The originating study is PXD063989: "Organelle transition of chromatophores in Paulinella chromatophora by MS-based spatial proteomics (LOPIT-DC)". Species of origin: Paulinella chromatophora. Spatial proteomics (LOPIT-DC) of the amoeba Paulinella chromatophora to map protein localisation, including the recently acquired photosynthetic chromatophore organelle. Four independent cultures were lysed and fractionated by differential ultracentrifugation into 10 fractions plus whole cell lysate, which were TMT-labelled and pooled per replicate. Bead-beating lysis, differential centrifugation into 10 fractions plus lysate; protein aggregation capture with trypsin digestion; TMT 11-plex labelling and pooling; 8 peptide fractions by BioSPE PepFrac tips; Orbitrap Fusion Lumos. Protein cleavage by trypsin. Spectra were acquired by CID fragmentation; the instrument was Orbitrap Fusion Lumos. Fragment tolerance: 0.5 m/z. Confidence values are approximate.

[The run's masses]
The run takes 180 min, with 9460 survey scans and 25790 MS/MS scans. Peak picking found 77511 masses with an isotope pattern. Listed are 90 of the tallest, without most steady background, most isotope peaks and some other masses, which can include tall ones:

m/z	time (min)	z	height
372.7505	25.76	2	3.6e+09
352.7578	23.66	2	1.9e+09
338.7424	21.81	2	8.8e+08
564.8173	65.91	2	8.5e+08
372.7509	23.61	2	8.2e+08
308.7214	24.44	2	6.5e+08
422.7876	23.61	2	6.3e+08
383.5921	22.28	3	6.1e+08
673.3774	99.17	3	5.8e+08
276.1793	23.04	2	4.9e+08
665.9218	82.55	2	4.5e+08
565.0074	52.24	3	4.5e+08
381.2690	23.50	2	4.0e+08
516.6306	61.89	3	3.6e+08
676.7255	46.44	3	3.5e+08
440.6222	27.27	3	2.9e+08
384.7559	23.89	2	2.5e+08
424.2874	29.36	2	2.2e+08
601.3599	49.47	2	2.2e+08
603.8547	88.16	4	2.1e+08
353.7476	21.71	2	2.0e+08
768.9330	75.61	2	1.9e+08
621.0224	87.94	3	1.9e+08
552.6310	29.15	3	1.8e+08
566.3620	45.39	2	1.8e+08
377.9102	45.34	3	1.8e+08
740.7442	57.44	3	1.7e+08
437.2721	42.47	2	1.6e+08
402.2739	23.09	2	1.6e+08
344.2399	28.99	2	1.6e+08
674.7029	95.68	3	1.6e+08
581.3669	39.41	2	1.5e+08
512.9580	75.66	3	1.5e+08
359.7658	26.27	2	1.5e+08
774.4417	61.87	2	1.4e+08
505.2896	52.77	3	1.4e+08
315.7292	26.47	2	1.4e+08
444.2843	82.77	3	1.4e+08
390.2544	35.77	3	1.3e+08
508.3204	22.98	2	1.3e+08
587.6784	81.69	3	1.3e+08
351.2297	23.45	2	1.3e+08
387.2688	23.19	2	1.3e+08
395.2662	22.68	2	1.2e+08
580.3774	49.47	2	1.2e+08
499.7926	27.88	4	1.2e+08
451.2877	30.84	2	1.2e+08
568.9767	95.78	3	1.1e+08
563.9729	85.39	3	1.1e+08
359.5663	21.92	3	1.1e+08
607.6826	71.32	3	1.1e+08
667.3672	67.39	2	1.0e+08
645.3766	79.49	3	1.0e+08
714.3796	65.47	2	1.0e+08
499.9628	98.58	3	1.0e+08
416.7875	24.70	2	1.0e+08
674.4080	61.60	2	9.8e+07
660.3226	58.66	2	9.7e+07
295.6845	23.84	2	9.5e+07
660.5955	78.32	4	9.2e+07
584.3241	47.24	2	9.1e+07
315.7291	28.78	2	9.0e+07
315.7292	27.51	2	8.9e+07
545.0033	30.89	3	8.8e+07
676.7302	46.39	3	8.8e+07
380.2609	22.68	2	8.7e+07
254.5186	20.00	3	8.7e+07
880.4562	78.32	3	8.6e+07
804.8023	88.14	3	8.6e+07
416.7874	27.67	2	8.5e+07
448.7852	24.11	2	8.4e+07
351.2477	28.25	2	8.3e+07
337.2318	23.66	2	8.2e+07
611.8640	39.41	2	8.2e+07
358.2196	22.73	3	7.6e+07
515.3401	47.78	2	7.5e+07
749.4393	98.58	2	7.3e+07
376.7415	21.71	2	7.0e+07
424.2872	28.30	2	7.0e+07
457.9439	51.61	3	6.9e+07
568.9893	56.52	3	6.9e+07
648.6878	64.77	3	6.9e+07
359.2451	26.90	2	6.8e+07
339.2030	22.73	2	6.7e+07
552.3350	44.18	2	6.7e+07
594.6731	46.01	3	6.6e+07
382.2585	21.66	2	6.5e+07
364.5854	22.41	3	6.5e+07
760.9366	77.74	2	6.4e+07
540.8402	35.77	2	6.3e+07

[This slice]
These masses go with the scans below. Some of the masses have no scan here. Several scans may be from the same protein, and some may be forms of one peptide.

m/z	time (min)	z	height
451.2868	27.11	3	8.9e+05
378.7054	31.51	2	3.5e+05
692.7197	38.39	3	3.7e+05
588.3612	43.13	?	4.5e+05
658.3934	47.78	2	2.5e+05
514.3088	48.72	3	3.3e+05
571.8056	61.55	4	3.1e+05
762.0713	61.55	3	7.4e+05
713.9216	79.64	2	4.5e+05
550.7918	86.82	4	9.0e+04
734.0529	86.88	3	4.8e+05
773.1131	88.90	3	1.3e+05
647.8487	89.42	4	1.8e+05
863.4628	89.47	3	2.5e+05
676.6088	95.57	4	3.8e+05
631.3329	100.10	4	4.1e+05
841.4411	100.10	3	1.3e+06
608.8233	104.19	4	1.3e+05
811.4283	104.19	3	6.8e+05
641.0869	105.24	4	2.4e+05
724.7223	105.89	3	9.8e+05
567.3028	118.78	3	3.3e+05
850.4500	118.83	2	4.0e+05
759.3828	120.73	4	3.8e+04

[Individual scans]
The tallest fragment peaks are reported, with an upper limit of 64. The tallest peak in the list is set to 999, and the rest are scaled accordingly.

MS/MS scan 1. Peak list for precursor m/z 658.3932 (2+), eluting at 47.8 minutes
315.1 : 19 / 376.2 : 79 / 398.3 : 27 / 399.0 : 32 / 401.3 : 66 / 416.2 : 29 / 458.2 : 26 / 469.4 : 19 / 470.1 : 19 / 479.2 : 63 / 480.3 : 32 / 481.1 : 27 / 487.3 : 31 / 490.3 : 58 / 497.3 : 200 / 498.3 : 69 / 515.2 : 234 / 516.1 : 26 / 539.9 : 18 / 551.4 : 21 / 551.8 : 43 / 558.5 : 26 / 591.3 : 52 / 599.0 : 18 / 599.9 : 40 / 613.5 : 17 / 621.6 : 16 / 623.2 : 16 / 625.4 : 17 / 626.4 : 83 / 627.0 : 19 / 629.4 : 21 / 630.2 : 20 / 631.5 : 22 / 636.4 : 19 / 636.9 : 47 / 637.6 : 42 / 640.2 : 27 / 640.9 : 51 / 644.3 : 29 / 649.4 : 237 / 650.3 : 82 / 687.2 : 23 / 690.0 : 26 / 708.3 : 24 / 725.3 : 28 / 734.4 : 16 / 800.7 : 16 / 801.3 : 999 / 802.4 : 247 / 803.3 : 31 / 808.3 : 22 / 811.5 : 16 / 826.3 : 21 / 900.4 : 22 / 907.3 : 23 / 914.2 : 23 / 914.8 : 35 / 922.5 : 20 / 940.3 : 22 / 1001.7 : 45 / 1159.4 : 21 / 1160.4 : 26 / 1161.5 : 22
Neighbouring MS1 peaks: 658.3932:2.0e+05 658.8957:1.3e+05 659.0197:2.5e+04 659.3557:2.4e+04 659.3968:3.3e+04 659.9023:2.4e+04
Labelled peaks: 376.2 -> y1+ +K(+229.16), 490.3 -> y2+ +N, 591.3 -> y3+ +T, 801.3 -> y5+ +PI, 401.3 -> y5++, 1001.7 -> y7+ +SL, 551.8 -> y8++ +T, 515.2 -> b5+, 725.3 -> b7+ +PI, 826.3 -> b8+ +T, 940.3 -> b9+ +N, 497.3 -> b5-H2O+, 808.3 -> b8-H2O+, 922.5 -> b9-H2O+, 487.3 -> a5+, 649.4 -> precursor-H2O++, 516.1 -> b5+ iso1, 802.4 -> y5+ iso1
First choice: VNTSLPITNK(+229.16), almost certain, 99%
From: Translation initiation factor IF-2, chloroplastic (infB, B1X3N8, Paulinella chromatophora)

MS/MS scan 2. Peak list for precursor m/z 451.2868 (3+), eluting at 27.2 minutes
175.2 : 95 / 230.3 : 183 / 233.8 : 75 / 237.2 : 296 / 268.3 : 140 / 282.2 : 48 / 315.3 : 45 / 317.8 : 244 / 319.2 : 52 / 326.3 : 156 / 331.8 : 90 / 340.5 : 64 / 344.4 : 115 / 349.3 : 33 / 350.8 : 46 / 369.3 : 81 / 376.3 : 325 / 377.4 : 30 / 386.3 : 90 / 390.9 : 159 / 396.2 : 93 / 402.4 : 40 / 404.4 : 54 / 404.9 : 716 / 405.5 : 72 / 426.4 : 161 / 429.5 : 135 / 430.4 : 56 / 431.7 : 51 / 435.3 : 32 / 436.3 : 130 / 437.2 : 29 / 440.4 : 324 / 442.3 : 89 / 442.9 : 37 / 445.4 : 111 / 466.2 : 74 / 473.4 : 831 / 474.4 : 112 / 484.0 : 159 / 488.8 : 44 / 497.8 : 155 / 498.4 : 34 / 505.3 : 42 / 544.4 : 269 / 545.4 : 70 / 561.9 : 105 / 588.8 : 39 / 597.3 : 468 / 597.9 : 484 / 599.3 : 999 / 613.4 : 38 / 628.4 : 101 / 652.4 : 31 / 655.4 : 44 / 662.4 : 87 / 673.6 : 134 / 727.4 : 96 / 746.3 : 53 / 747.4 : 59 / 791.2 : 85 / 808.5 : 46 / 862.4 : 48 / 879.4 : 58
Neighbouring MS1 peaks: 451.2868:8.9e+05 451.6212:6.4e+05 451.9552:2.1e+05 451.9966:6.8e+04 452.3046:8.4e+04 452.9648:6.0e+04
Labelled peaks: 376.3 -> y1+ +K(+229.16), 473.4 -> y2+ +P, 237.2 -> y2++, 544.4 -> y3+ +A, 673.6 -> y4+ +E, 435.3 -> y6++ +PV, 484.0 -> y7++ +P, 386.3 -> b1+ +(+229.16)-R, 340.5 -> b4++ +PPV, 808.5 -> b5+ +E, 404.9 -> b5++, 440.4 -> b6++ +A, 488.8 -> b7++ +P, 426.4 -> y6-H2O++, 445.4 -> precursor-H2O+++, 377.4 -> y1+ iso1, 474.4 -> y2+ iso1, 545.4 -> y3+ iso1
First choice: (+229.16)-RPPVEAPK(+229.16), almost certain, 99%
From: Translation initiation factor IF-2, chloroplastic (infB, B1X3N8, Paulinella chromatophora)

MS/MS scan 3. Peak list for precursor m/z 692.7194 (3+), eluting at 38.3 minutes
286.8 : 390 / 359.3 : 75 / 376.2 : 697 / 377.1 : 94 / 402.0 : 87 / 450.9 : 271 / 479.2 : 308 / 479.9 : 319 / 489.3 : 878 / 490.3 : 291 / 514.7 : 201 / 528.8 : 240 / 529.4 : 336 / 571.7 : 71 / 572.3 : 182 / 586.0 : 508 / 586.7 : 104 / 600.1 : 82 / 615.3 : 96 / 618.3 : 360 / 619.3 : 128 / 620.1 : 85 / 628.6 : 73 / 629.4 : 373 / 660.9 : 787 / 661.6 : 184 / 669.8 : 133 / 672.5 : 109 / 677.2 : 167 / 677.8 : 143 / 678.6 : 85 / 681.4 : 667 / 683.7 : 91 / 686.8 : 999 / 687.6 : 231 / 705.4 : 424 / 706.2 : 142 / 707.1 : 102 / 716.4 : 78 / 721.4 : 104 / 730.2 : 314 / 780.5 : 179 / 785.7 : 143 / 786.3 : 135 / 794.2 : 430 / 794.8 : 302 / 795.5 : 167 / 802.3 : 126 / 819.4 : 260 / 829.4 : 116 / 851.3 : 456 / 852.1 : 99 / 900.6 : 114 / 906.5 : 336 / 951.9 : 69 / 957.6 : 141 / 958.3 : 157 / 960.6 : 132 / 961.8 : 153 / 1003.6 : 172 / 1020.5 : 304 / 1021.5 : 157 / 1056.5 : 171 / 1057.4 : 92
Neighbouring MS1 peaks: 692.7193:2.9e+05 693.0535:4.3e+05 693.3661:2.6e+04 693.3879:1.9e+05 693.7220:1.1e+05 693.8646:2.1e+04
Labelled peaks: 376.2 -> y1+ +K(+229.16), 489.3 -> y2+ +I, 618.3 -> y3+ +E, 705.4 -> y4+ +S, 819.4 -> y5+ +N, 906.5 -> y6+ +S, 1020.5 -> y7+ +N, 572.3 -> b3+ +(+229.16)-RAD, 286.8 -> b3++, 716.4 -> b5+ +GS, 829.4 -> b6+ +I, 900.6 -> b7+ +A, 450.9 -> b7++, 957.6 -> b8+ +G, 479.2 -> b8++, 1056.5 -> b9+ +V, 528.8 -> b9++, 586.0 -> b10++ +N, 629.4 -> b11++ +S, 730.2 -> b13++ +NS, 794.2 -> b14++ +E, 851.3 -> b15++ +I, 377.1 -> y1+ iso1, 490.3 -> y2+ iso1, 619.3 -> y3+ iso1, 1021.5 -> y7+ iso1, 1057.4 -> b9+ iso1
First choice: (+229.16)-RADGSIAGVNSNSEIK(+229.16), almost certain, 99%
From: Translation initiation factor IF-2, chloroplastic (infB, B1X3N8, Paulinella chromatophora)

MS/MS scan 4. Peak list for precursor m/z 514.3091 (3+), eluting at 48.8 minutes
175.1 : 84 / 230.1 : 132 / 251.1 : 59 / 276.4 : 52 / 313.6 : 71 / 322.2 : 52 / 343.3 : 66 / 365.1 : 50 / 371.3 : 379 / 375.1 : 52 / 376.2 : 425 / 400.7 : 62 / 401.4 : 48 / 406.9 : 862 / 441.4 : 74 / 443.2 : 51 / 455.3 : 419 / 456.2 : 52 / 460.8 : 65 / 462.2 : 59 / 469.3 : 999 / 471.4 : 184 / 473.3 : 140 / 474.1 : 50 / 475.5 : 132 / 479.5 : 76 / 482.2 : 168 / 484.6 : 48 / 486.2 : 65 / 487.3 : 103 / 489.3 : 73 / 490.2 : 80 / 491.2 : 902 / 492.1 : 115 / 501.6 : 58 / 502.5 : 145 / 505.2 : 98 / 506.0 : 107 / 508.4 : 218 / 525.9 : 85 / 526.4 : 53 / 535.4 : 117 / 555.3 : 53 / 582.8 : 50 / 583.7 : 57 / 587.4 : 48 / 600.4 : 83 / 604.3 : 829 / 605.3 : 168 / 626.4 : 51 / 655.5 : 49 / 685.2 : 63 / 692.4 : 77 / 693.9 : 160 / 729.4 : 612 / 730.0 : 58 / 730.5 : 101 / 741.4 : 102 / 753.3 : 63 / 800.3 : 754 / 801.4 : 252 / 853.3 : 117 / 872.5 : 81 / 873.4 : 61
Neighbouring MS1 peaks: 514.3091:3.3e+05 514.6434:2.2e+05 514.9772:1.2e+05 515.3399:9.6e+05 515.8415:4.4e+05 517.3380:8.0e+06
Labelled peaks: 376.2 -> y1+ +K(+229.16), 491.2 -> y2+ +D, 604.3 -> y3+ +L, 741.4 -> y4+ +H, 371.3 -> y4++, 406.9 -> y5++ +A, 471.4 -> y6++ +E, 487.3 -> b3+ +(+229.16)-GTV, 600.4 -> b4+ +I, 729.4 -> b5+ +E, 800.3 -> b6+ +A, 400.7 -> b6++, 525.9 -> b8++ +HL, 473.3 -> y2-H2O+, 469.3 -> b7++ or b3-H2O+, 508.4 -> precursor-H2O+++, 474.1 -> y2-H2O+ iso1, 492.1 -> y2+ iso1, 605.3 -> y3+ iso1, 801.4 -> b6+ iso1
First choice: (+229.16)-GTVIEAHLDK(+229.16), highly likely, 95%
From: Translation initiation factor IF-2, chloroplastic (infB, B1X3N8, Paulinella chromatophora)

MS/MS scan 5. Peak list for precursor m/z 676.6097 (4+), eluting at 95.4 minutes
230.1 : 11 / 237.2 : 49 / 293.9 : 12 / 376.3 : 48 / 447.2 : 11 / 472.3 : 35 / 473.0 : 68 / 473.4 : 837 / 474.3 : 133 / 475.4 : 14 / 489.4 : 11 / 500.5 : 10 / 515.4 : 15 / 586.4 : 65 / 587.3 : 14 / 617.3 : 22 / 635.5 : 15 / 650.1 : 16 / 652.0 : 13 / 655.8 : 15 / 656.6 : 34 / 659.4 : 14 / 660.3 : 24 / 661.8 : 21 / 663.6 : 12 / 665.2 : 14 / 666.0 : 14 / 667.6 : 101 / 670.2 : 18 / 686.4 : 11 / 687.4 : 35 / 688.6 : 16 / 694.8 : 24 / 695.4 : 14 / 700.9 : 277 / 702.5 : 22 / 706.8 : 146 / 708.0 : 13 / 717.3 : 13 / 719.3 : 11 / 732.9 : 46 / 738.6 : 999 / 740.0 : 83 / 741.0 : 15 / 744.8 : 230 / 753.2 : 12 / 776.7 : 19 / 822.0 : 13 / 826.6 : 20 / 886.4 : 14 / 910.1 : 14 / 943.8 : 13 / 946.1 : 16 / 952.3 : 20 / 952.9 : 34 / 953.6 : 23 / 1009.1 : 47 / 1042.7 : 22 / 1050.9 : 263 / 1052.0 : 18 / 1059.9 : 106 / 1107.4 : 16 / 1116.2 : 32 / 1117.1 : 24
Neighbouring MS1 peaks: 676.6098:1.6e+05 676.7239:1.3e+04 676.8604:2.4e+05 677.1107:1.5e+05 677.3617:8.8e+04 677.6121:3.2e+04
Labelled peaks: 376.3 -> y1+ +K(+229.16), 473.4 -> y2+ +P, 237.2 -> y2++, 687.4 -> y4+ +TL, 1009.1 -> b18++, 1059.9 -> b19++ +T, 1116.2 -> b20++ +L, 667.6 -> y16-H2O+++, 1050.9 -> b19-H2O++ or b19-NH3++, 474.3 -> y2+ iso1
First choice: NDQTNLSLERPATDSFNLTLPK(+229.16), highly likely, 90%
From: Translation initiation factor IF-2, chloroplastic (infB, B1X3N8, Paulinella chromatophora)

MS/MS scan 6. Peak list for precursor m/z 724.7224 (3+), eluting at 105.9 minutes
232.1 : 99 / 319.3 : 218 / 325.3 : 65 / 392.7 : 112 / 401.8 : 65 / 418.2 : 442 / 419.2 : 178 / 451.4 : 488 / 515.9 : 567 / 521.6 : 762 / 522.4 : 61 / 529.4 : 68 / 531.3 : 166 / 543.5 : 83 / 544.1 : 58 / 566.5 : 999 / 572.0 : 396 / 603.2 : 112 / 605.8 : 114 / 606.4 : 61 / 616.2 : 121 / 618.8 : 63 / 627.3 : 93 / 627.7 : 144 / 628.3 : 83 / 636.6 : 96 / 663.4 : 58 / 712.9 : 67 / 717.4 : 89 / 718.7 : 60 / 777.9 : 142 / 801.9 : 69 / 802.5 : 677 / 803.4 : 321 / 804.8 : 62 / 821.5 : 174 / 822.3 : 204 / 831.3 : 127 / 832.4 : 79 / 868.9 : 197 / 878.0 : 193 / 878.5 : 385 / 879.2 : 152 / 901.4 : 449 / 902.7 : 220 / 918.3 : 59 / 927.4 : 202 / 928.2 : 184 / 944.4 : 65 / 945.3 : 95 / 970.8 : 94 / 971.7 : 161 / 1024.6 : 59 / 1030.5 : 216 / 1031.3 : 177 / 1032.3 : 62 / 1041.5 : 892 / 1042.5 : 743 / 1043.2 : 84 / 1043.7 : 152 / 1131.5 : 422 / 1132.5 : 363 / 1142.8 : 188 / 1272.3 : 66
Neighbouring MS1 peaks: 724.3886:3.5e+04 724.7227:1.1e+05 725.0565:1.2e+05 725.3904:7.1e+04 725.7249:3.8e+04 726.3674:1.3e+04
Labelled peaks: 232.1 -> y2+ +GR, 319.3 -> y3+ +S, 418.2 -> y4+ +V, 531.3 -> y5+ +I, 717.4 -> y7+ +DA, 944.4 -> y9+ +IN, 1041.5 -> y10+ +P, 521.6 -> y10++, 572.0 -> y11++ +T, 636.6 -> y12++ +E, 822.3 -> y15++ +SWV, 529.4 -> b3+ +(+229.16)-AVE, 616.2 -> b4+ +S, 802.5 -> b5+ +W, 401.8 -> b5++, 901.4 -> b6+ +V, 451.4 -> b6++, 1030.5 -> b7+ +E, 515.9 -> b7++, 1131.5 -> b8+ +T, 566.5 -> b8++, 821.5 -> b13++, 1024.6 -> y10-NH3+, 605.8 -> b9-H2O++, 868.9 -> b14-H2O++, 878.0 -> b14++ or y16-H2O++, 718.7 -> precursor-H2O+++, 803.4 -> b5+ iso1, 1031.3 -> b7+ iso1, 1042.5 -> y10+ iso1, 1132.5 -> b8+ iso1
First choice: (+229.16)-AVESWVETPINDAIVSGR, almost certain, 99%
From: Endopeptidase Clp ATP-binding chain C (PCC_0792, B1X5I7, Paulinella chromatophora)

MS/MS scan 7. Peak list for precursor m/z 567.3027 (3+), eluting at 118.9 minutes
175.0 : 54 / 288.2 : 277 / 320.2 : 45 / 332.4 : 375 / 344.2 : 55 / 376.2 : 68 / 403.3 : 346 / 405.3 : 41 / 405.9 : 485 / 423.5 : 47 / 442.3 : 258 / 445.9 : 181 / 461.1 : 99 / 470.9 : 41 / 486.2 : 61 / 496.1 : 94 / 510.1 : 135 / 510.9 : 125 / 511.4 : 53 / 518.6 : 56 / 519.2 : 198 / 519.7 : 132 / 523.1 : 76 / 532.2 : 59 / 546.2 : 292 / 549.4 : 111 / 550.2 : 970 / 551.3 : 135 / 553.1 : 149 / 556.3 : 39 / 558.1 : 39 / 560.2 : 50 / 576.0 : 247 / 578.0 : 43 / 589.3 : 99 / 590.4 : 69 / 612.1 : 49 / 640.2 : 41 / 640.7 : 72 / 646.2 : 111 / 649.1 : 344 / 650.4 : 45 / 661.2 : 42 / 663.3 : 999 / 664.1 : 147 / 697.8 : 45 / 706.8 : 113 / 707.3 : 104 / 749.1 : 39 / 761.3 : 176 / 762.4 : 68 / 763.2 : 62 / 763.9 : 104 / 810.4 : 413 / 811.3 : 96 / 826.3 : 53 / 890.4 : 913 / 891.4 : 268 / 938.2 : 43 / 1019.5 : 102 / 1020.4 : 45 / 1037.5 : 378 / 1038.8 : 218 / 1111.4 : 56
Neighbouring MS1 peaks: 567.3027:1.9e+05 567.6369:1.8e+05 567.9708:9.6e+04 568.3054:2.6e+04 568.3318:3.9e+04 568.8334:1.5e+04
Labelled peaks: 175.0 -> y1+ +R, 288.2 -> y2+ +L, 403.3 -> y3+ +D, 550.2 -> y4+ +M(+15.99), 663.3 -> y5+ +L, 332.4 -> y5++, 810.4 -> y6+ +F, 405.9 -> y6++, 1111.4 -> y9+ +GDE, 556.3 -> y9++, 442.3 -> b2+ +(+229.16)-IV, 589.3 -> b3+ +F, 761.3 -> b5+ +GD, 890.4 -> b6+ +E, 445.9 -> b6++, 1037.5 -> b7+ +F, 576.0 -> b8++ +L, 649.1 -> b9++ +M(+15.99), 706.8 -> b10++ +D, 763.9 -> b11++ +L, 532.2 -> y4-H2O+, 1019.5 -> b7-H2O+, 697.8 -> b10-H2O++, 646.2 -> y5-NH3+ or b4+, 551.3 -> y4+ iso1, 664.1 -> y5+ iso1, 762.4 -> b5+ iso1, 811.3 -> y6+ iso1, 891.4 -> b6+ iso1, 1020.4 -> b7-H2O+ iso1
First choice: (+229.16)-IVFGDEFLM(+15.99)DLR, almost certain, 99%
From: Endopeptidase Clp ATP-binding chain C (PCC_0792, B1X5I7, Paulinella chromatophora)

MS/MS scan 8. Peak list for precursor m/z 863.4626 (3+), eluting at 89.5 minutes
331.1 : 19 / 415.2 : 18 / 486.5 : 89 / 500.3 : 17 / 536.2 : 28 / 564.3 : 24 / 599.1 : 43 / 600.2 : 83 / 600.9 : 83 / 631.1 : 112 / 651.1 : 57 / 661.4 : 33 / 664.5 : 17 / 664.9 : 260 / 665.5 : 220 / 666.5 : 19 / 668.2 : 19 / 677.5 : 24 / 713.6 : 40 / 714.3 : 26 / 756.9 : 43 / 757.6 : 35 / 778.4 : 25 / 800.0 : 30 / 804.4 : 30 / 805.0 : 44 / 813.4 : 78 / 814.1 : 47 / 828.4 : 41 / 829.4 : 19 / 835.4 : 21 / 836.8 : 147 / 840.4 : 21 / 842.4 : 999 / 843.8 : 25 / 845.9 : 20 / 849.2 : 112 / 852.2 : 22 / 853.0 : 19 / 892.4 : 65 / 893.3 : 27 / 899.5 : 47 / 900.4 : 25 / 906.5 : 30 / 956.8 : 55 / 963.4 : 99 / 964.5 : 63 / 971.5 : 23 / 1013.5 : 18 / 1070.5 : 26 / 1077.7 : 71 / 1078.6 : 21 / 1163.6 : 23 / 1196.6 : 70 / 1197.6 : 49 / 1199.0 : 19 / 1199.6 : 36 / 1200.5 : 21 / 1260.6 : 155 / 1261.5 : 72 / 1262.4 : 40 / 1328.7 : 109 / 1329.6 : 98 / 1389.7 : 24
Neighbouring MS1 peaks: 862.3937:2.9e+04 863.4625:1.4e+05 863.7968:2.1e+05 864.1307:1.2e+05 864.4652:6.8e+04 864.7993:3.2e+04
Labelled peaks: 564.3 -> y4+, 677.5 -> y5+ +I, 778.4 -> y6+ +T, 892.4 -> y7+ +N, 963.4 -> y8+ +A, 1163.6 -> y10+ +SI, 1260.6 -> y11+ +P, 631.1 -> y11++, 1389.7 -> y12+ +E, 661.4 -> b3+ +(+229.16)-RFQ, 971.5 -> b6+ +PVN, 486.5 -> b6++, 1070.5 -> b7+ +V, 1199.6 -> b8+ +E, 600.2 -> b8++, 1328.7 -> b9+ +E, 664.9 -> b9++, 713.6 -> b10++ +P, 756.9 -> b11++ +S, 813.4 -> b12++ +I, 849.2 -> b13++ +A, 1077.7 -> b17++, 893.3 -> y7+ iso1, 1200.5 -> b8+ iso1, 1261.5 -> y11+ iso1, 1329.6 -> b9+ iso1
First choice: (+229.16)-RFQPVNVEEPSIANTIEIM(+15.99)R, almost certain, 99%
From: Endopeptidase Clp ATP-binding chain C (PCC_0792, B1X5I7, Paulinella chromatophora)

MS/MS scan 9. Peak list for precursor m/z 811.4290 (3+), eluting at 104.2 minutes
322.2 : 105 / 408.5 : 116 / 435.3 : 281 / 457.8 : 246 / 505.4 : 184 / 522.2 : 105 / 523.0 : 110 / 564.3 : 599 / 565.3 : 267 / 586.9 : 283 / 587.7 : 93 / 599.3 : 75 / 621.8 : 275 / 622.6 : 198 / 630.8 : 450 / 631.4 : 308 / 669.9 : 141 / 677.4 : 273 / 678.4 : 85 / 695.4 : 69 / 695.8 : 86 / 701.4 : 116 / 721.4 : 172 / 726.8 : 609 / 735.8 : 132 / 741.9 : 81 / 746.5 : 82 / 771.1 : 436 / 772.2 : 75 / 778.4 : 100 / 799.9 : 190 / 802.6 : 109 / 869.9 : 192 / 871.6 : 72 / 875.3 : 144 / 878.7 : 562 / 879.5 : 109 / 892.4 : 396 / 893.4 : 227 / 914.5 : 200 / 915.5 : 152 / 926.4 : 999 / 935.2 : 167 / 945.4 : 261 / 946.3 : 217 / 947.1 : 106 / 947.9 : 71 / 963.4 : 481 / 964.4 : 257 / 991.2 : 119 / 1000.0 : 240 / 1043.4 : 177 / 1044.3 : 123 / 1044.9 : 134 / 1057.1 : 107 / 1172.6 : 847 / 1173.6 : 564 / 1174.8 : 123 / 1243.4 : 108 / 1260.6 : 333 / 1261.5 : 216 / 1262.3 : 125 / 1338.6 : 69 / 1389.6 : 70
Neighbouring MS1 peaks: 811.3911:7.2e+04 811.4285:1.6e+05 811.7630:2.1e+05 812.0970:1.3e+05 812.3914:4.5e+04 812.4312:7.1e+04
Compared with scan 8, this peptide measures about 156.10 Da lighter. Shared peaks include that scan's y4+, y5+, y6+, y7+, y8+, y11+, y11++ and y12+. Shifted by that mass, divided by the ion's charge: scan 8's b3+ to 505.4 (b2+ here), b7+ to 914.5 (b6+ here), b9+ to 1172.6 (b8+ here), b13++ to 771.1 (b12++ here).
Labelled peaks: 322.2 -> y2+ +M(+15.99)R, 435.3 -> y3+ +I, 564.3 -> y4+ +E, 677.4 -> y5+ +I, 778.4 -> y6+ +T, 892.4 -> y7+ +N, 963.4 -> y8+ +A, 1260.6 -> y11+ +PSI, 630.8 -> y11++, 1389.6 -> y12+ +E, 695.8 -> y12++, 505.4 -> b2+ +(+229.16)-FQ, 701.4 -> b4+ +PV, 914.5 -> b6+ +NV, 1172.6 -> b8+ +EE, 771.1 -> b12++, 878.7 -> b14++ +NT, 935.2 -> b15++ +I, 621.8 -> y11-H2O++, 1338.6 -> b10-H2O+, 669.9 -> b10-H2O++, 565.3 -> y4+ iso1, 678.4 -> y5+ iso1, 893.4 -> y7+ iso1, 1173.6 -> b8+ iso1, 1261.5 -> y11+ iso1
First choice: (+229.16)-FQPVNVEEPSIANTIEIM(+15.99)R, almost certain, 99%
From: Endopeptidase Clp ATP-binding chain C (PCC_0792, B1X5I7, Paulinella chromatophora)

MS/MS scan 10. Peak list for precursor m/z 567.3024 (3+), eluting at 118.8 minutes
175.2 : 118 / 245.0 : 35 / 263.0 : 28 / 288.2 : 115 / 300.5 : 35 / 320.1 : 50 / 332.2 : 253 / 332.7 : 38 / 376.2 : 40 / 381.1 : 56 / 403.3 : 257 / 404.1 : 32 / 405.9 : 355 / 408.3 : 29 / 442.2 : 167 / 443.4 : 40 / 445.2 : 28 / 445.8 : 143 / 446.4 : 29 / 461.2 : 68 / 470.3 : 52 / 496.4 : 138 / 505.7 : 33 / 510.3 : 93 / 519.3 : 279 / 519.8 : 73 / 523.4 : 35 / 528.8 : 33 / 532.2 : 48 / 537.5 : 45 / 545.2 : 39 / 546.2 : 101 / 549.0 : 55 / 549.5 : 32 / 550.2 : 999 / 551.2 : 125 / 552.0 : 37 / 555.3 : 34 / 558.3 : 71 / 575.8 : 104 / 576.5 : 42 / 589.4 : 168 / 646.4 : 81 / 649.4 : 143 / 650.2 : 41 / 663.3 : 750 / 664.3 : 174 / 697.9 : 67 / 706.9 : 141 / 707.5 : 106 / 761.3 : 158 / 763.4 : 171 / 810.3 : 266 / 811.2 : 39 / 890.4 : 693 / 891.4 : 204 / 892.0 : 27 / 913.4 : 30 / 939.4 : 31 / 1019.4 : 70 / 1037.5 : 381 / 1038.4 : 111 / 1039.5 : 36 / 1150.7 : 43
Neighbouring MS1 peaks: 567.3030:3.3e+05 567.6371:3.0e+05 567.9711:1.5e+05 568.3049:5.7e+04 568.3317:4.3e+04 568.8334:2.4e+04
The same precursor as scan 7 and at about the same time. Recurring here: that scan's y1+, y2+, y3+, y4+, y5+, y5++, y6+ and y6++.
Labelled peaks: 175.2 -> y1+ +R, 288.2 -> y2+ +L, 403.3 -> y3+ +D, 550.2 -> y4+ +M(+15.99), 663.3 -> y5+ +L, 332.2 -> y5++, 810.3 -> y6+ +F, 405.9 -> y6++, 939.4 -> y7+ +E, 470.3 -> y7++, 442.2 -> b2+ +(+229.16)-IV, 589.4 -> b3+ +F, 646.4 -> b4+ +G, 761.3 -> b5+ +D, 890.4 -> b6+ +E, 445.8 -> b6++, 1037.5 -> b7+ +F, 1150.7 -> b8+ +L, 575.8 -> b8++, 649.4 -> b9++ +M(+15.99), 706.9 -> b10++ +D, 763.4 -> b11++ +L, 532.2 -> y4-H2O+, 510.3 -> b7-H2O++, 697.9 -> b10-H2O++, 443.4 -> b2+ iso1, 551.2 -> y4+ iso1, 664.3 -> y5+ iso1, 811.2 -> y6+ iso1, 891.4 -> b6+ iso1, 1038.4 -> b7+ iso1
First choice: (+229.16)-IVFGDEFLM(+15.99)DLR, almost certain, 99%
From: Endopeptidase Clp ATP-binding chain C (PCC_0792, B1X5I7, Paulinella chromatophora)

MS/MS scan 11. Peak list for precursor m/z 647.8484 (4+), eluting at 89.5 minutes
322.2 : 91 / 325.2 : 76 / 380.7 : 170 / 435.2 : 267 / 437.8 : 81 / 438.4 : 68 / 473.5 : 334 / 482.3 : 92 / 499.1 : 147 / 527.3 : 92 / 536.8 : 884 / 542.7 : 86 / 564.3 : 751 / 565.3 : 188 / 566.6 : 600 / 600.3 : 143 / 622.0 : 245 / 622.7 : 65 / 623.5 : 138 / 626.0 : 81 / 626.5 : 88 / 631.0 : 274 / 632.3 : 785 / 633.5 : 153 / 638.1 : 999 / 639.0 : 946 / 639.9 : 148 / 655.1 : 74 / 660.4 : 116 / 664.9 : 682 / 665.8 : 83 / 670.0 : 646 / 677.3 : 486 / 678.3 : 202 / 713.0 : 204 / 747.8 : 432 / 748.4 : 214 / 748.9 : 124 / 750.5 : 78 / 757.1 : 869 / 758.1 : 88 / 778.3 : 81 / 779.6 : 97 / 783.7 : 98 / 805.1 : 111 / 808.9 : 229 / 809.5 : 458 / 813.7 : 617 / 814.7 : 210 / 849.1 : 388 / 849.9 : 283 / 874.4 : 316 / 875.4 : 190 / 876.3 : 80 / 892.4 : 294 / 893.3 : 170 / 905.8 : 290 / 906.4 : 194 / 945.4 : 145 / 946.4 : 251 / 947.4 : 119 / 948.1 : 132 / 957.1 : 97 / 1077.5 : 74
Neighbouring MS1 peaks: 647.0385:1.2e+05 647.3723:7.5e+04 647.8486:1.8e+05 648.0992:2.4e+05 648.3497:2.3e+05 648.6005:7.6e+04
The same neutral mass as scan 8, in a different charge state and at about the same time. The peaks in common include that scan's b12++, b13++, b17++, y4+, y5+, y6+, y7+ and y11++.
Labelled peaks: 322.2 -> y2+ +M(+15.99)R, 435.2 -> y3+ +I, 564.3 -> y4+ +E, 677.3 -> y5+ +I, 778.3 -> y6+ +T, 892.4 -> y7+ +N, 482.3 -> y8++ +A, 631.0 -> y11++ +PSI, 809.5 -> y14++ +VEE, 600.3 -> b8++, 664.9 -> b9++ +E, 757.1 -> b11++ +PS, 813.7 -> b12++ +I, 849.1 -> b13++ +A, 905.8 -> b14++ +N, 1077.5 -> b17++ +TIE, 945.4 -> y8-H2O+, 946.4 -> y8-NH3+, 565.3 -> y4+ iso1, 678.3 -> y5+ iso1, 893.3 -> y7+ iso1, 947.4 -> y8-NH3+ iso1
First choice: (+229.16)-RFQPVNVEEPSIANTIEIM(+15.99)R, almost certain, 99%
From: Endopeptidase Clp ATP-binding chain C (PCC_0792, B1X5I7, Paulinella chromatophora)

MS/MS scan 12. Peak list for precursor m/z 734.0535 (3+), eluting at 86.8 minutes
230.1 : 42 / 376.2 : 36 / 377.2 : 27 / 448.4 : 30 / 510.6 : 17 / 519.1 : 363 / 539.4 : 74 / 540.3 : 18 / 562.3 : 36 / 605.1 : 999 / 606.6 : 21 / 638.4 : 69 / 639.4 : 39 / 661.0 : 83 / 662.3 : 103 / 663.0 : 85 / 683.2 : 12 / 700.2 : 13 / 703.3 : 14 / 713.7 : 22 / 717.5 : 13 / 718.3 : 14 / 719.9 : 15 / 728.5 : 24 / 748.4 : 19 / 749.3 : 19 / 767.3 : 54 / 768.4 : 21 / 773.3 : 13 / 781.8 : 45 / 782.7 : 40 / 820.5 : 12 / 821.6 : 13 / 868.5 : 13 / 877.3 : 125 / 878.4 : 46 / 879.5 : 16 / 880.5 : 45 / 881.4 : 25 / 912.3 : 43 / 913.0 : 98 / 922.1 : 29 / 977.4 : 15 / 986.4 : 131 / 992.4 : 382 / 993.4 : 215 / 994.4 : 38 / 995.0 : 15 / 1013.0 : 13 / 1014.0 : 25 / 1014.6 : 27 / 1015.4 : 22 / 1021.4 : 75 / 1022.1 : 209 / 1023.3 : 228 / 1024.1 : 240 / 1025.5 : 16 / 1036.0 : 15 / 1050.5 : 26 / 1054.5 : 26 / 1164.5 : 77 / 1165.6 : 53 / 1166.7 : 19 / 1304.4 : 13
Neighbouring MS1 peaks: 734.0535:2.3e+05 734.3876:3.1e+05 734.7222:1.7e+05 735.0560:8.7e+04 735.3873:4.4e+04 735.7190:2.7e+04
Labelled peaks: 376.2 -> y1+ +K(+229.16), 539.4 -> y2+ +Y, 638.4 -> y3+ +V, 767.3 -> y4+ +E, 880.5 -> y5+ +I, 519.1 -> y6++ +R, 605.1 -> y8++ +GD, 662.3 -> y9++ +D, 377.2 -> b1+ +(+229.16)-F, 562.3 -> b3+ +AN, 748.4 -> b4+ +W, 877.3 -> b5+ +E, 992.4 -> b6+ +D, 1164.5 -> b8+ +GD, 661.0 -> b9++ +R, 781.8 -> b11++ +IE, 913.0 -> b13++ +VY, 540.3 -> y2+ iso1, 768.4 -> y4+ iso1, 878.4 -> b5+ iso1, 881.4 -> y5+ iso1, 993.4 -> b6+ iso1, 1165.6 -> b8+ iso1
First choice: (+229.16)-FANWEDGDRIEVYK(+229.16), almost certain, 99%
From: Translation initiation factor IF-2, chloroplastic (infB, B1X3N8, Paulinella chromatophora)

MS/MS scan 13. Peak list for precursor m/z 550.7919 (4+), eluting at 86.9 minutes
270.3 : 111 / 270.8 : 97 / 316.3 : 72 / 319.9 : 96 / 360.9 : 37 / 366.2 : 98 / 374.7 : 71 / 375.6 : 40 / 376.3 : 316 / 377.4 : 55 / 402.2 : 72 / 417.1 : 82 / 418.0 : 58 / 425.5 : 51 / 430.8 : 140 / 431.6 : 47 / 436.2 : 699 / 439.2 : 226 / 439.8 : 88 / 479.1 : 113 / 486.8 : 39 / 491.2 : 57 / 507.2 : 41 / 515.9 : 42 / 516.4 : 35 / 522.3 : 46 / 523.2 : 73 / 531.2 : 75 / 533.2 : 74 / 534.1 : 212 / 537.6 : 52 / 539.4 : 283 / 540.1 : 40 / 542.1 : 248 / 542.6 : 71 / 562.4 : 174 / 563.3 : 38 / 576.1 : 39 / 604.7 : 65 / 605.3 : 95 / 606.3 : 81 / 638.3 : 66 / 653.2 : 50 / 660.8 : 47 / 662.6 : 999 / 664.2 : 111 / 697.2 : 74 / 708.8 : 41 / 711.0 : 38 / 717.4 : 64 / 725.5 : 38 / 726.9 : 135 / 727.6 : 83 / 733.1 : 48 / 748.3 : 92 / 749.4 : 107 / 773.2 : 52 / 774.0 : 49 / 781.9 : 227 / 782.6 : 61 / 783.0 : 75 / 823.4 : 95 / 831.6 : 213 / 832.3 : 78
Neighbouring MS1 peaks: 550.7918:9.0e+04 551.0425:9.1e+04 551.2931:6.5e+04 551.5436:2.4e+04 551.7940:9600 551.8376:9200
Same neutral mass as scan 12, in a different charge state and at about the same time. Shared peaks include that scan's b3+, b4+, b11++, y1+, y2+, y3+, y8++ and y9++.
Labelled peaks: 376.3 -> y1+ +K(+229.16), 539.4 -> y2+ +Y, 270.3 -> y2++, 638.3 -> y3+ +V, 319.9 -> y3++, 605.3 -> y8++, 662.6 -> y9++ +D, 726.9 -> y10++ +E, 562.4 -> b3+ +(+229.16)-FAN, 748.3 -> b4+ +W, 781.9 -> b11++, 831.6 -> b12++ +V, 749.4 -> y4-H2O+, 436.2 -> y9-H2O+++, 563.3 -> b3+ iso1
First choice: (+229.16)-FANWEDGDRIEVYK(+229.16), almost certain, 99%
From: Translation initiation factor IF-2, chloroplastic (infB, B1X3N8, Paulinella chromatophora)

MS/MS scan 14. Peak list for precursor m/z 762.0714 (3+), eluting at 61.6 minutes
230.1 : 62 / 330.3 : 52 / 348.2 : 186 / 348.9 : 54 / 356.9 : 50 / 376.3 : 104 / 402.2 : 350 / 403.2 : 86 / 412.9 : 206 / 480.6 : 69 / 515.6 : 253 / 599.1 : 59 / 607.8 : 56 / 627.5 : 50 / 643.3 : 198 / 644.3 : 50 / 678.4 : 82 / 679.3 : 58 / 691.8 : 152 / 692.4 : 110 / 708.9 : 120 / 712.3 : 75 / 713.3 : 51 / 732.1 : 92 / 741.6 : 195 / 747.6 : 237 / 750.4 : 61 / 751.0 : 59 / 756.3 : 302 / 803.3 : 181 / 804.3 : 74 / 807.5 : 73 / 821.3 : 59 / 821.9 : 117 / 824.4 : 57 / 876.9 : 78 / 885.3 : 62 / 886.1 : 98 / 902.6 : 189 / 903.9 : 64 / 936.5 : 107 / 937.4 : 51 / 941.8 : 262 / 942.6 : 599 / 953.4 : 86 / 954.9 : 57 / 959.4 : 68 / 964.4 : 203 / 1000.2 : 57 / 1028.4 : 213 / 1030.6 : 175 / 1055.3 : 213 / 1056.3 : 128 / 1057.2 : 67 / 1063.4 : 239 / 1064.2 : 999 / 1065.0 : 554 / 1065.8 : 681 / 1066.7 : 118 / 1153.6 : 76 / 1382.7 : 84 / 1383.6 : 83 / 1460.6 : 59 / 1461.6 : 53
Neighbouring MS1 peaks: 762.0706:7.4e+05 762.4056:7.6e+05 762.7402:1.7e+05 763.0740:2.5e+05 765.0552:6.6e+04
Labelled peaks: 376.3 -> y1+ +K(+229.16), 348.2 -> y3++ +YR, 824.4 -> y4+ +E, 412.9 -> y4++, 953.4 -> y5+ +E, 1153.6 -> y7+ +TV, 1382.7 -> y10+ +GAT, 691.8 -> y10++, 741.6 -> y11++ +V, 821.9 -> y12++ +C(+57.02), 402.2 -> b2+ +(+229.16)-GD, 643.3 -> b4+ +LQ, 803.3 -> b5+ +C(+57.02), 902.6 -> b6+ +V, 959.4 -> b7+ +G, 1030.6 -> b8+ +A, 1460.6 -> b12+, 954.9 -> b15++ +EYR, 678.4 -> y3-NH3+, 807.5 -> y4-NH3+, 936.5 -> y5-NH3+, 607.8 -> b10-H2O++, 756.3 -> precursor-H2O+++, 403.2 -> b2+ iso1, 644.3 -> b4+ iso1, 804.3 -> b5+ iso1, 937.4 -> y5-NH3+ iso1, 1383.6 -> y10+ iso1, 1461.6 -> b12+ iso1
First choice: (+229.16)-GDLQC(+57.02)VGATTVEEYRK(+229.16), almost certain, 99%
From: Endopeptidase Clp ATP-binding chain C (PCC_0792, B1X5I7, Paulinella chromatophora)

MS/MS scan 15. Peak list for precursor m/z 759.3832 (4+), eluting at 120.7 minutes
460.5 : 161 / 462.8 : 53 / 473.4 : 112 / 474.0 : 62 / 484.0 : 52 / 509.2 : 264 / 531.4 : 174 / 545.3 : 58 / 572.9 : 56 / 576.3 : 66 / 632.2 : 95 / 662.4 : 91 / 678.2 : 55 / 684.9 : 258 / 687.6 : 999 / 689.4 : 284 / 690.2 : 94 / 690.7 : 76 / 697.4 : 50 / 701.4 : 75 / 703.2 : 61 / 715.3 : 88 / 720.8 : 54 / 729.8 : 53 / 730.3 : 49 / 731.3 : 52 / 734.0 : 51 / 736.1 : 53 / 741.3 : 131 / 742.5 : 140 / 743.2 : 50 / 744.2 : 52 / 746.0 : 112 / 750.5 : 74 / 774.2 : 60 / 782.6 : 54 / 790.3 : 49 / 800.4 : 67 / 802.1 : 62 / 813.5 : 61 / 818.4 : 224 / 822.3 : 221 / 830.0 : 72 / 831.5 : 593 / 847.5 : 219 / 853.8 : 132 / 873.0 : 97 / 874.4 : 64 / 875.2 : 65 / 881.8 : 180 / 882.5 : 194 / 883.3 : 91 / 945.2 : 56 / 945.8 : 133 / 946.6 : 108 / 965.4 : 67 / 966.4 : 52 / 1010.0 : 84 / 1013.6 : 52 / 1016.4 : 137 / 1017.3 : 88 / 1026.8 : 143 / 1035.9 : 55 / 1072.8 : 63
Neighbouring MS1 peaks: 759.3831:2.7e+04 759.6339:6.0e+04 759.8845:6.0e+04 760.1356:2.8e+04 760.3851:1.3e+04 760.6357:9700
Labelled peaks: 460.5 -> y4+, 531.4 -> y5+ +A, 632.2 -> y6+ +T, 689.4 -> y7+ +G, 818.4 -> y8+ +E, 965.4 -> y9+ +F, 831.5 -> y15++, 881.8 -> y16++ +T, 1010.0 -> y18++ +QQ, 662.4 -> b4+, 874.4 -> b6+ +VL, 687.6 -> b11++, 800.4 -> y8-H2O+, 1026.8 -> b17-H2O++, 945.8 -> b7+ or y17++, 690.2 -> y7+ iso1, 966.4 -> y9+ iso1
First choice: (+229.16)-GFVEVLAAQQTPDSPNWFEGTADAVR, almost certain, 99%
From: glucose-1-phosphate adenylyltransferase (glgC, B1X450, Paulinella chromatophora)

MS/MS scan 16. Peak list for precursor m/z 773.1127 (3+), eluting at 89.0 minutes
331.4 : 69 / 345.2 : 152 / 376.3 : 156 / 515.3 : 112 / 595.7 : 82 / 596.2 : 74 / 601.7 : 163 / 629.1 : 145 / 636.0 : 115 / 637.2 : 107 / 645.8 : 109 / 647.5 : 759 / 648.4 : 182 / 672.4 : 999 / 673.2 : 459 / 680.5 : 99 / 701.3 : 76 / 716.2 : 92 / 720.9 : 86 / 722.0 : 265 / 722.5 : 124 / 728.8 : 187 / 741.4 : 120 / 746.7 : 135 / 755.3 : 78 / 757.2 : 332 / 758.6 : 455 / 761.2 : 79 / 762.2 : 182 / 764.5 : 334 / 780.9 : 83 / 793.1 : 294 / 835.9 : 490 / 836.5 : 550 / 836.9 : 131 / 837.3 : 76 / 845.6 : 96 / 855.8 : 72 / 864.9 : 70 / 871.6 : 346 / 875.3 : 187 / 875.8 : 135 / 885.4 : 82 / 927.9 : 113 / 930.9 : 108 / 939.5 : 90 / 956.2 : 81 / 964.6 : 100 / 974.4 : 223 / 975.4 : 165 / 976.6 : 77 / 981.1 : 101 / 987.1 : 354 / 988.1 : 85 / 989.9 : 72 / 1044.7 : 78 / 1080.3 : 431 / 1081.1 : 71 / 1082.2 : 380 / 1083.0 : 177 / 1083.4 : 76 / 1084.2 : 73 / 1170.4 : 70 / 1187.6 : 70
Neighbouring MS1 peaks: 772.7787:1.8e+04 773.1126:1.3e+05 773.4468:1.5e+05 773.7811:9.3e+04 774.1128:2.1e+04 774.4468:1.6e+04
Labelled peaks: 376.3 -> y1+ +K(+229.16), 647.5 -> y4+ +AAE, 762.2 -> y5+ +D, 875.3 -> y6+ +L, 974.4 -> y7+ +V, 780.9 -> y10++ +NK(+229.16)D, 845.6 -> y11++ +E, 930.9 -> y13++ +GL, 987.1 -> y14++ +L, 345.2 -> b1+ +(+229.16)-D, 515.3 -> b3+ +LG, 757.2 -> b5+ +LE, 672.4 -> b8++ +NK(+229.16)D, 722.0 -> b9++ +V, 835.9 -> b11++ +LD, 871.6 -> b12++ +A, 648.4 -> y4+ iso1, 975.4 -> y7+ iso1
First choice: (+229.16)-DLGLENK(+229.16)DVLDAAEK(+229.16), almost certain, 99%
From: Translation initiation factor IF-2, chloroplastic (infB, B1X3N8, Paulinella chromatophora)

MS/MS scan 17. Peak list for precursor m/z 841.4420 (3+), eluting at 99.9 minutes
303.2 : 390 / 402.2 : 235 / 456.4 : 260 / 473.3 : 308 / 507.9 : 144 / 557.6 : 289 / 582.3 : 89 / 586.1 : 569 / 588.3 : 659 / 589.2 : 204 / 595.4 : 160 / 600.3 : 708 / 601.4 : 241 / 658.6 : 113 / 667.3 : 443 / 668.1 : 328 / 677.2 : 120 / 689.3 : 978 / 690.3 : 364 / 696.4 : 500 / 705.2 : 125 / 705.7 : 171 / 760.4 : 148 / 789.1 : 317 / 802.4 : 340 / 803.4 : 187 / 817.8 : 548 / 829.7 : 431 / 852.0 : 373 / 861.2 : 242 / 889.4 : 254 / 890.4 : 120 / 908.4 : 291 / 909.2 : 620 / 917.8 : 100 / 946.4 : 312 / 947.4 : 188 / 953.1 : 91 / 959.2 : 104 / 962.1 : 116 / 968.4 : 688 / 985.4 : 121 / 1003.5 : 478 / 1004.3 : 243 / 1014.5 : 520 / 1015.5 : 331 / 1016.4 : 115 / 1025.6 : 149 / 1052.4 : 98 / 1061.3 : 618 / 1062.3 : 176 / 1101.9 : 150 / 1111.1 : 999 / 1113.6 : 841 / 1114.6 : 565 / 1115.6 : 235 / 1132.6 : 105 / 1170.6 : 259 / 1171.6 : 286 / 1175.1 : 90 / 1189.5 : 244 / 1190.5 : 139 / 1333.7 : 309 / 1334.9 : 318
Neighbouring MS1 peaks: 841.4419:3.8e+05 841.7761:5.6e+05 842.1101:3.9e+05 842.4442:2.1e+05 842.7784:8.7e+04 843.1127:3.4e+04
Labelled peaks: 303.2 -> y2+ +QR, 402.2 -> y3+ +V, 473.3 -> y4+ +A, 588.3 -> y5+ +D, 689.3 -> y6+ +T, 802.4 -> y7+ +L, 889.4 -> y8+ +S, 946.4 -> y9+ +G, 1003.5 -> y10+ +G, 1132.6 -> y11+ +E, 1189.5 -> y12+ +G, 595.4 -> y12++, 677.2 -> y13++ +Y, 705.7 -> y14++ +G, 962.1 -> y19++, 456.4 -> b2+ +(+229.16)-LI, 600.3 -> b4+ +GS, 1014.5 -> b8+, 507.9 -> b8++, 1113.6 -> b9+ +V, 1170.6 -> b10+ +G, 1333.7 -> b11+ +Y, 667.3 -> b11++, 696.4 -> b12++ +G, 760.4 -> b13++ +E, 789.1 -> b14++ +G, 817.8 -> b15++ +G, 861.2 -> b16++ +S, 917.8 -> b17++ +L, 968.4 -> b18++ +T, 1025.6 -> b19++ +D, 1061.3 -> b20++ +A, 985.4 -> y10-H2O+, 953.1 -> y19-H2O++, 582.3 -> b4-H2O+, 658.6 -> b11-H2O++, 852.0 -> b16-H2O++, 908.4 -> b17-H2O++, 589.2 -> y5+ iso1, 601.4 -> b4+ iso1, 690.3 -> y6+ iso1, 803.4 -> y7+ iso1, 890.4 -> y8+ iso1, 947.4 -> y9+ iso1, 1004.3 -> y10+ iso1, 1015.5 -> b8+ iso1, 1114.6 -> b9+ iso1, 1190.5 -> y12+ iso1, 1334.9 -> b11+ iso1
First choice: (+229.16)-LIGSPPGYVGYGEGGSLTDAVQR, almost certain, 99%
From: Endopeptidase Clp ATP-binding chain C (PCC_0792, B1X5I7, Paulinella chromatophora)

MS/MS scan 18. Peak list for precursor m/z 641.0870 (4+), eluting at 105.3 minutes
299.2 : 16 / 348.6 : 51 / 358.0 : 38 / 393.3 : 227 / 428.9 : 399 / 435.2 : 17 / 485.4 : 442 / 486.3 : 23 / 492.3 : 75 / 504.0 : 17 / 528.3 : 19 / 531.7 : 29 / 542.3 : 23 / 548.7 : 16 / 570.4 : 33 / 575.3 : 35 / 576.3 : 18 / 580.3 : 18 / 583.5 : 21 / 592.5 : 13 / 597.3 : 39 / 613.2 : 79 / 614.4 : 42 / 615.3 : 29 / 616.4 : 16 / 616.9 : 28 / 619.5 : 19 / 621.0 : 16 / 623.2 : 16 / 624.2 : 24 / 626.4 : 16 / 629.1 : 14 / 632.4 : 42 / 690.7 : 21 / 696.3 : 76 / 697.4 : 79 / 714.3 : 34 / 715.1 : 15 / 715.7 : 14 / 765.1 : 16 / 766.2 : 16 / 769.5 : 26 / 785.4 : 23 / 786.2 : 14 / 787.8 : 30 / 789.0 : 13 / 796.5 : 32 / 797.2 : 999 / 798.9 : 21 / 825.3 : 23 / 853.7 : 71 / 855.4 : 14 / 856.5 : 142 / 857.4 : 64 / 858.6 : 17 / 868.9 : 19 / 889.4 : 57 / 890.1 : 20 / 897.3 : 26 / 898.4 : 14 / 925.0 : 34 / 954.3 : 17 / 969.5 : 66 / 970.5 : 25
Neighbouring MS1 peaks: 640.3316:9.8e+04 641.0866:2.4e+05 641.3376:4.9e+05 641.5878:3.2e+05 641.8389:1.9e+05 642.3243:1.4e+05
Labelled peaks: 492.3 -> y4+, 696.3 -> y6+ +GF, 825.3 -> y7+ +E, 797.2 -> y14++, 714.3 -> b5+, 785.4 -> b6+ +A, 393.3 -> b6++, 856.5 -> b7+ +A, 428.9 -> b7++, 969.5 -> b8+ +L, 485.4 -> b8++, 769.5 -> b13++, 597.3 -> b4-H2O+, 786.2 -> b6+ iso1, 857.4 -> b7+ iso1, 970.5 -> b8+ iso1
First choice: (+229.16)-ANLSVAALPVDQEQAEGFGLM(+15.99)R, highly likely, 90%
From: glucose-1-phosphate adenylyltransferase (glgC, B1X450, Paulinella chromatophora)

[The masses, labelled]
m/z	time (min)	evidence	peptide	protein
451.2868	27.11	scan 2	(+229.16)-RPPVEAPK(+229.16)	infB
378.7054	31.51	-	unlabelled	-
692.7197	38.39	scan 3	(+229.16)-RADGSIAGVNSNSEIK(+229.16)	infB
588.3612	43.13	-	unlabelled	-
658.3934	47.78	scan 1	VNTSLPITNK(+229.16)	infB
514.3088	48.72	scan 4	(+229.16)-GTVIEAHLDK(+229.16)	infB
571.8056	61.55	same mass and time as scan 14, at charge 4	(+229.16)-GDLQC(+57.02)VGATTVEEYRK(+229.16)	Endopeptidase Clp ATP-binding chain C (B1X5I7)
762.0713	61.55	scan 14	(+229.16)-GDLQC(+57.02)VGATTVEEYRK(+229.16)	Endopeptidase Clp ATP-binding chain C (B1X5I7)
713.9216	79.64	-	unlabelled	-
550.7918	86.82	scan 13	(+229.16)-FANWEDGDRIEVYK(+229.16)	infB
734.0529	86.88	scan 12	(+229.16)-FANWEDGDRIEVYK(+229.16)	infB
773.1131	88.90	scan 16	(+229.16)-DLGLENK(+229.16)DVLDAAEK(+229.16)	infB
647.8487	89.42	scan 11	(+229.16)-RFQPVNVEEPSIANTIEIM(+15.99)R	Endopeptidase Clp ATP-binding chain C (B1X5I7)
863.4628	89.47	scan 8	(+229.16)-RFQPVNVEEPSIANTIEIM(+15.99)R	Endopeptidase Clp ATP-binding chain C (B1X5I7)
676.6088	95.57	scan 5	NDQTNLSLERPATDSFNLTLPK(+229.16)	infB
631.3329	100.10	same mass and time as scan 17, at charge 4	(+229.16)-LIGSPPGYVGYGEGGSLTDAVQR	Endopeptidase Clp ATP-binding chain C (B1X5I7)
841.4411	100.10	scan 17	(+229.16)-LIGSPPGYVGYGEGGSLTDAVQR	Endopeptidase Clp ATP-binding chain C (B1X5I7)
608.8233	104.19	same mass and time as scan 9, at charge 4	(+229.16)-FQPVNVEEPSIANTIEIM(+15.99)R	Endopeptidase Clp ATP-binding chain C (B1X5I7)
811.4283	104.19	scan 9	(+229.16)-FQPVNVEEPSIANTIEIM(+15.99)R	Endopeptidase Clp ATP-binding chain C (B1X5I7)
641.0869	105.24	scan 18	(+229.16)-ANLSVAALPVDQEQAEGFGLM(+15.99)R	glgC
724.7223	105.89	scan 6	(+229.16)-AVESWVETPINDAIVSGR	Endopeptidase Clp ATP-binding chain C (B1X5I7)
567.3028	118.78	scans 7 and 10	(+229.16)-IVFGDEFLM(+15.99)DLR	Endopeptidase Clp ATP-binding chain C (B1X5I7)
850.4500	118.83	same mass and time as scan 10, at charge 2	(+229.16)-IVFGDEFLM(+15.99)DLR	Endopeptidase Clp ATP-binding chain C (B1X5I7)
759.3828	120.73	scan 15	(+229.16)-GFVEVLAAQQTPDSPNWFEGTADAVR	glgC

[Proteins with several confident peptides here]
- Scans 1, 2, 3, 4, 5, 12, 13 and 16: 7 peptides of Translation initiation factor IF-2, chloroplastic (infB, B1X3N8, Paulinella chromatophora). These scans cover residues 15-29, 55-76, 93-102, 484-491, 526-541, 948-957 and 1251-1264 of its 1274 residues.
- Scans 6, 7, 8, 9, 10, 11, 14 and 17: 6 peptides of Endopeptidase Clp ATP-binding chain C (PCC_0792, B1X5I7, Paulinella chromatophora). These scans cover residues 308-323, 334-353, 697-719 and 939-968 of its 993 residues.
- Scans 15 and 18: 2 peptides of glucose-1-phosphate adenylyltransferase (glgC, B1X450, Paulinella chromatophora). These scans cover residues 81-106 and 145-166 of its 431 residues.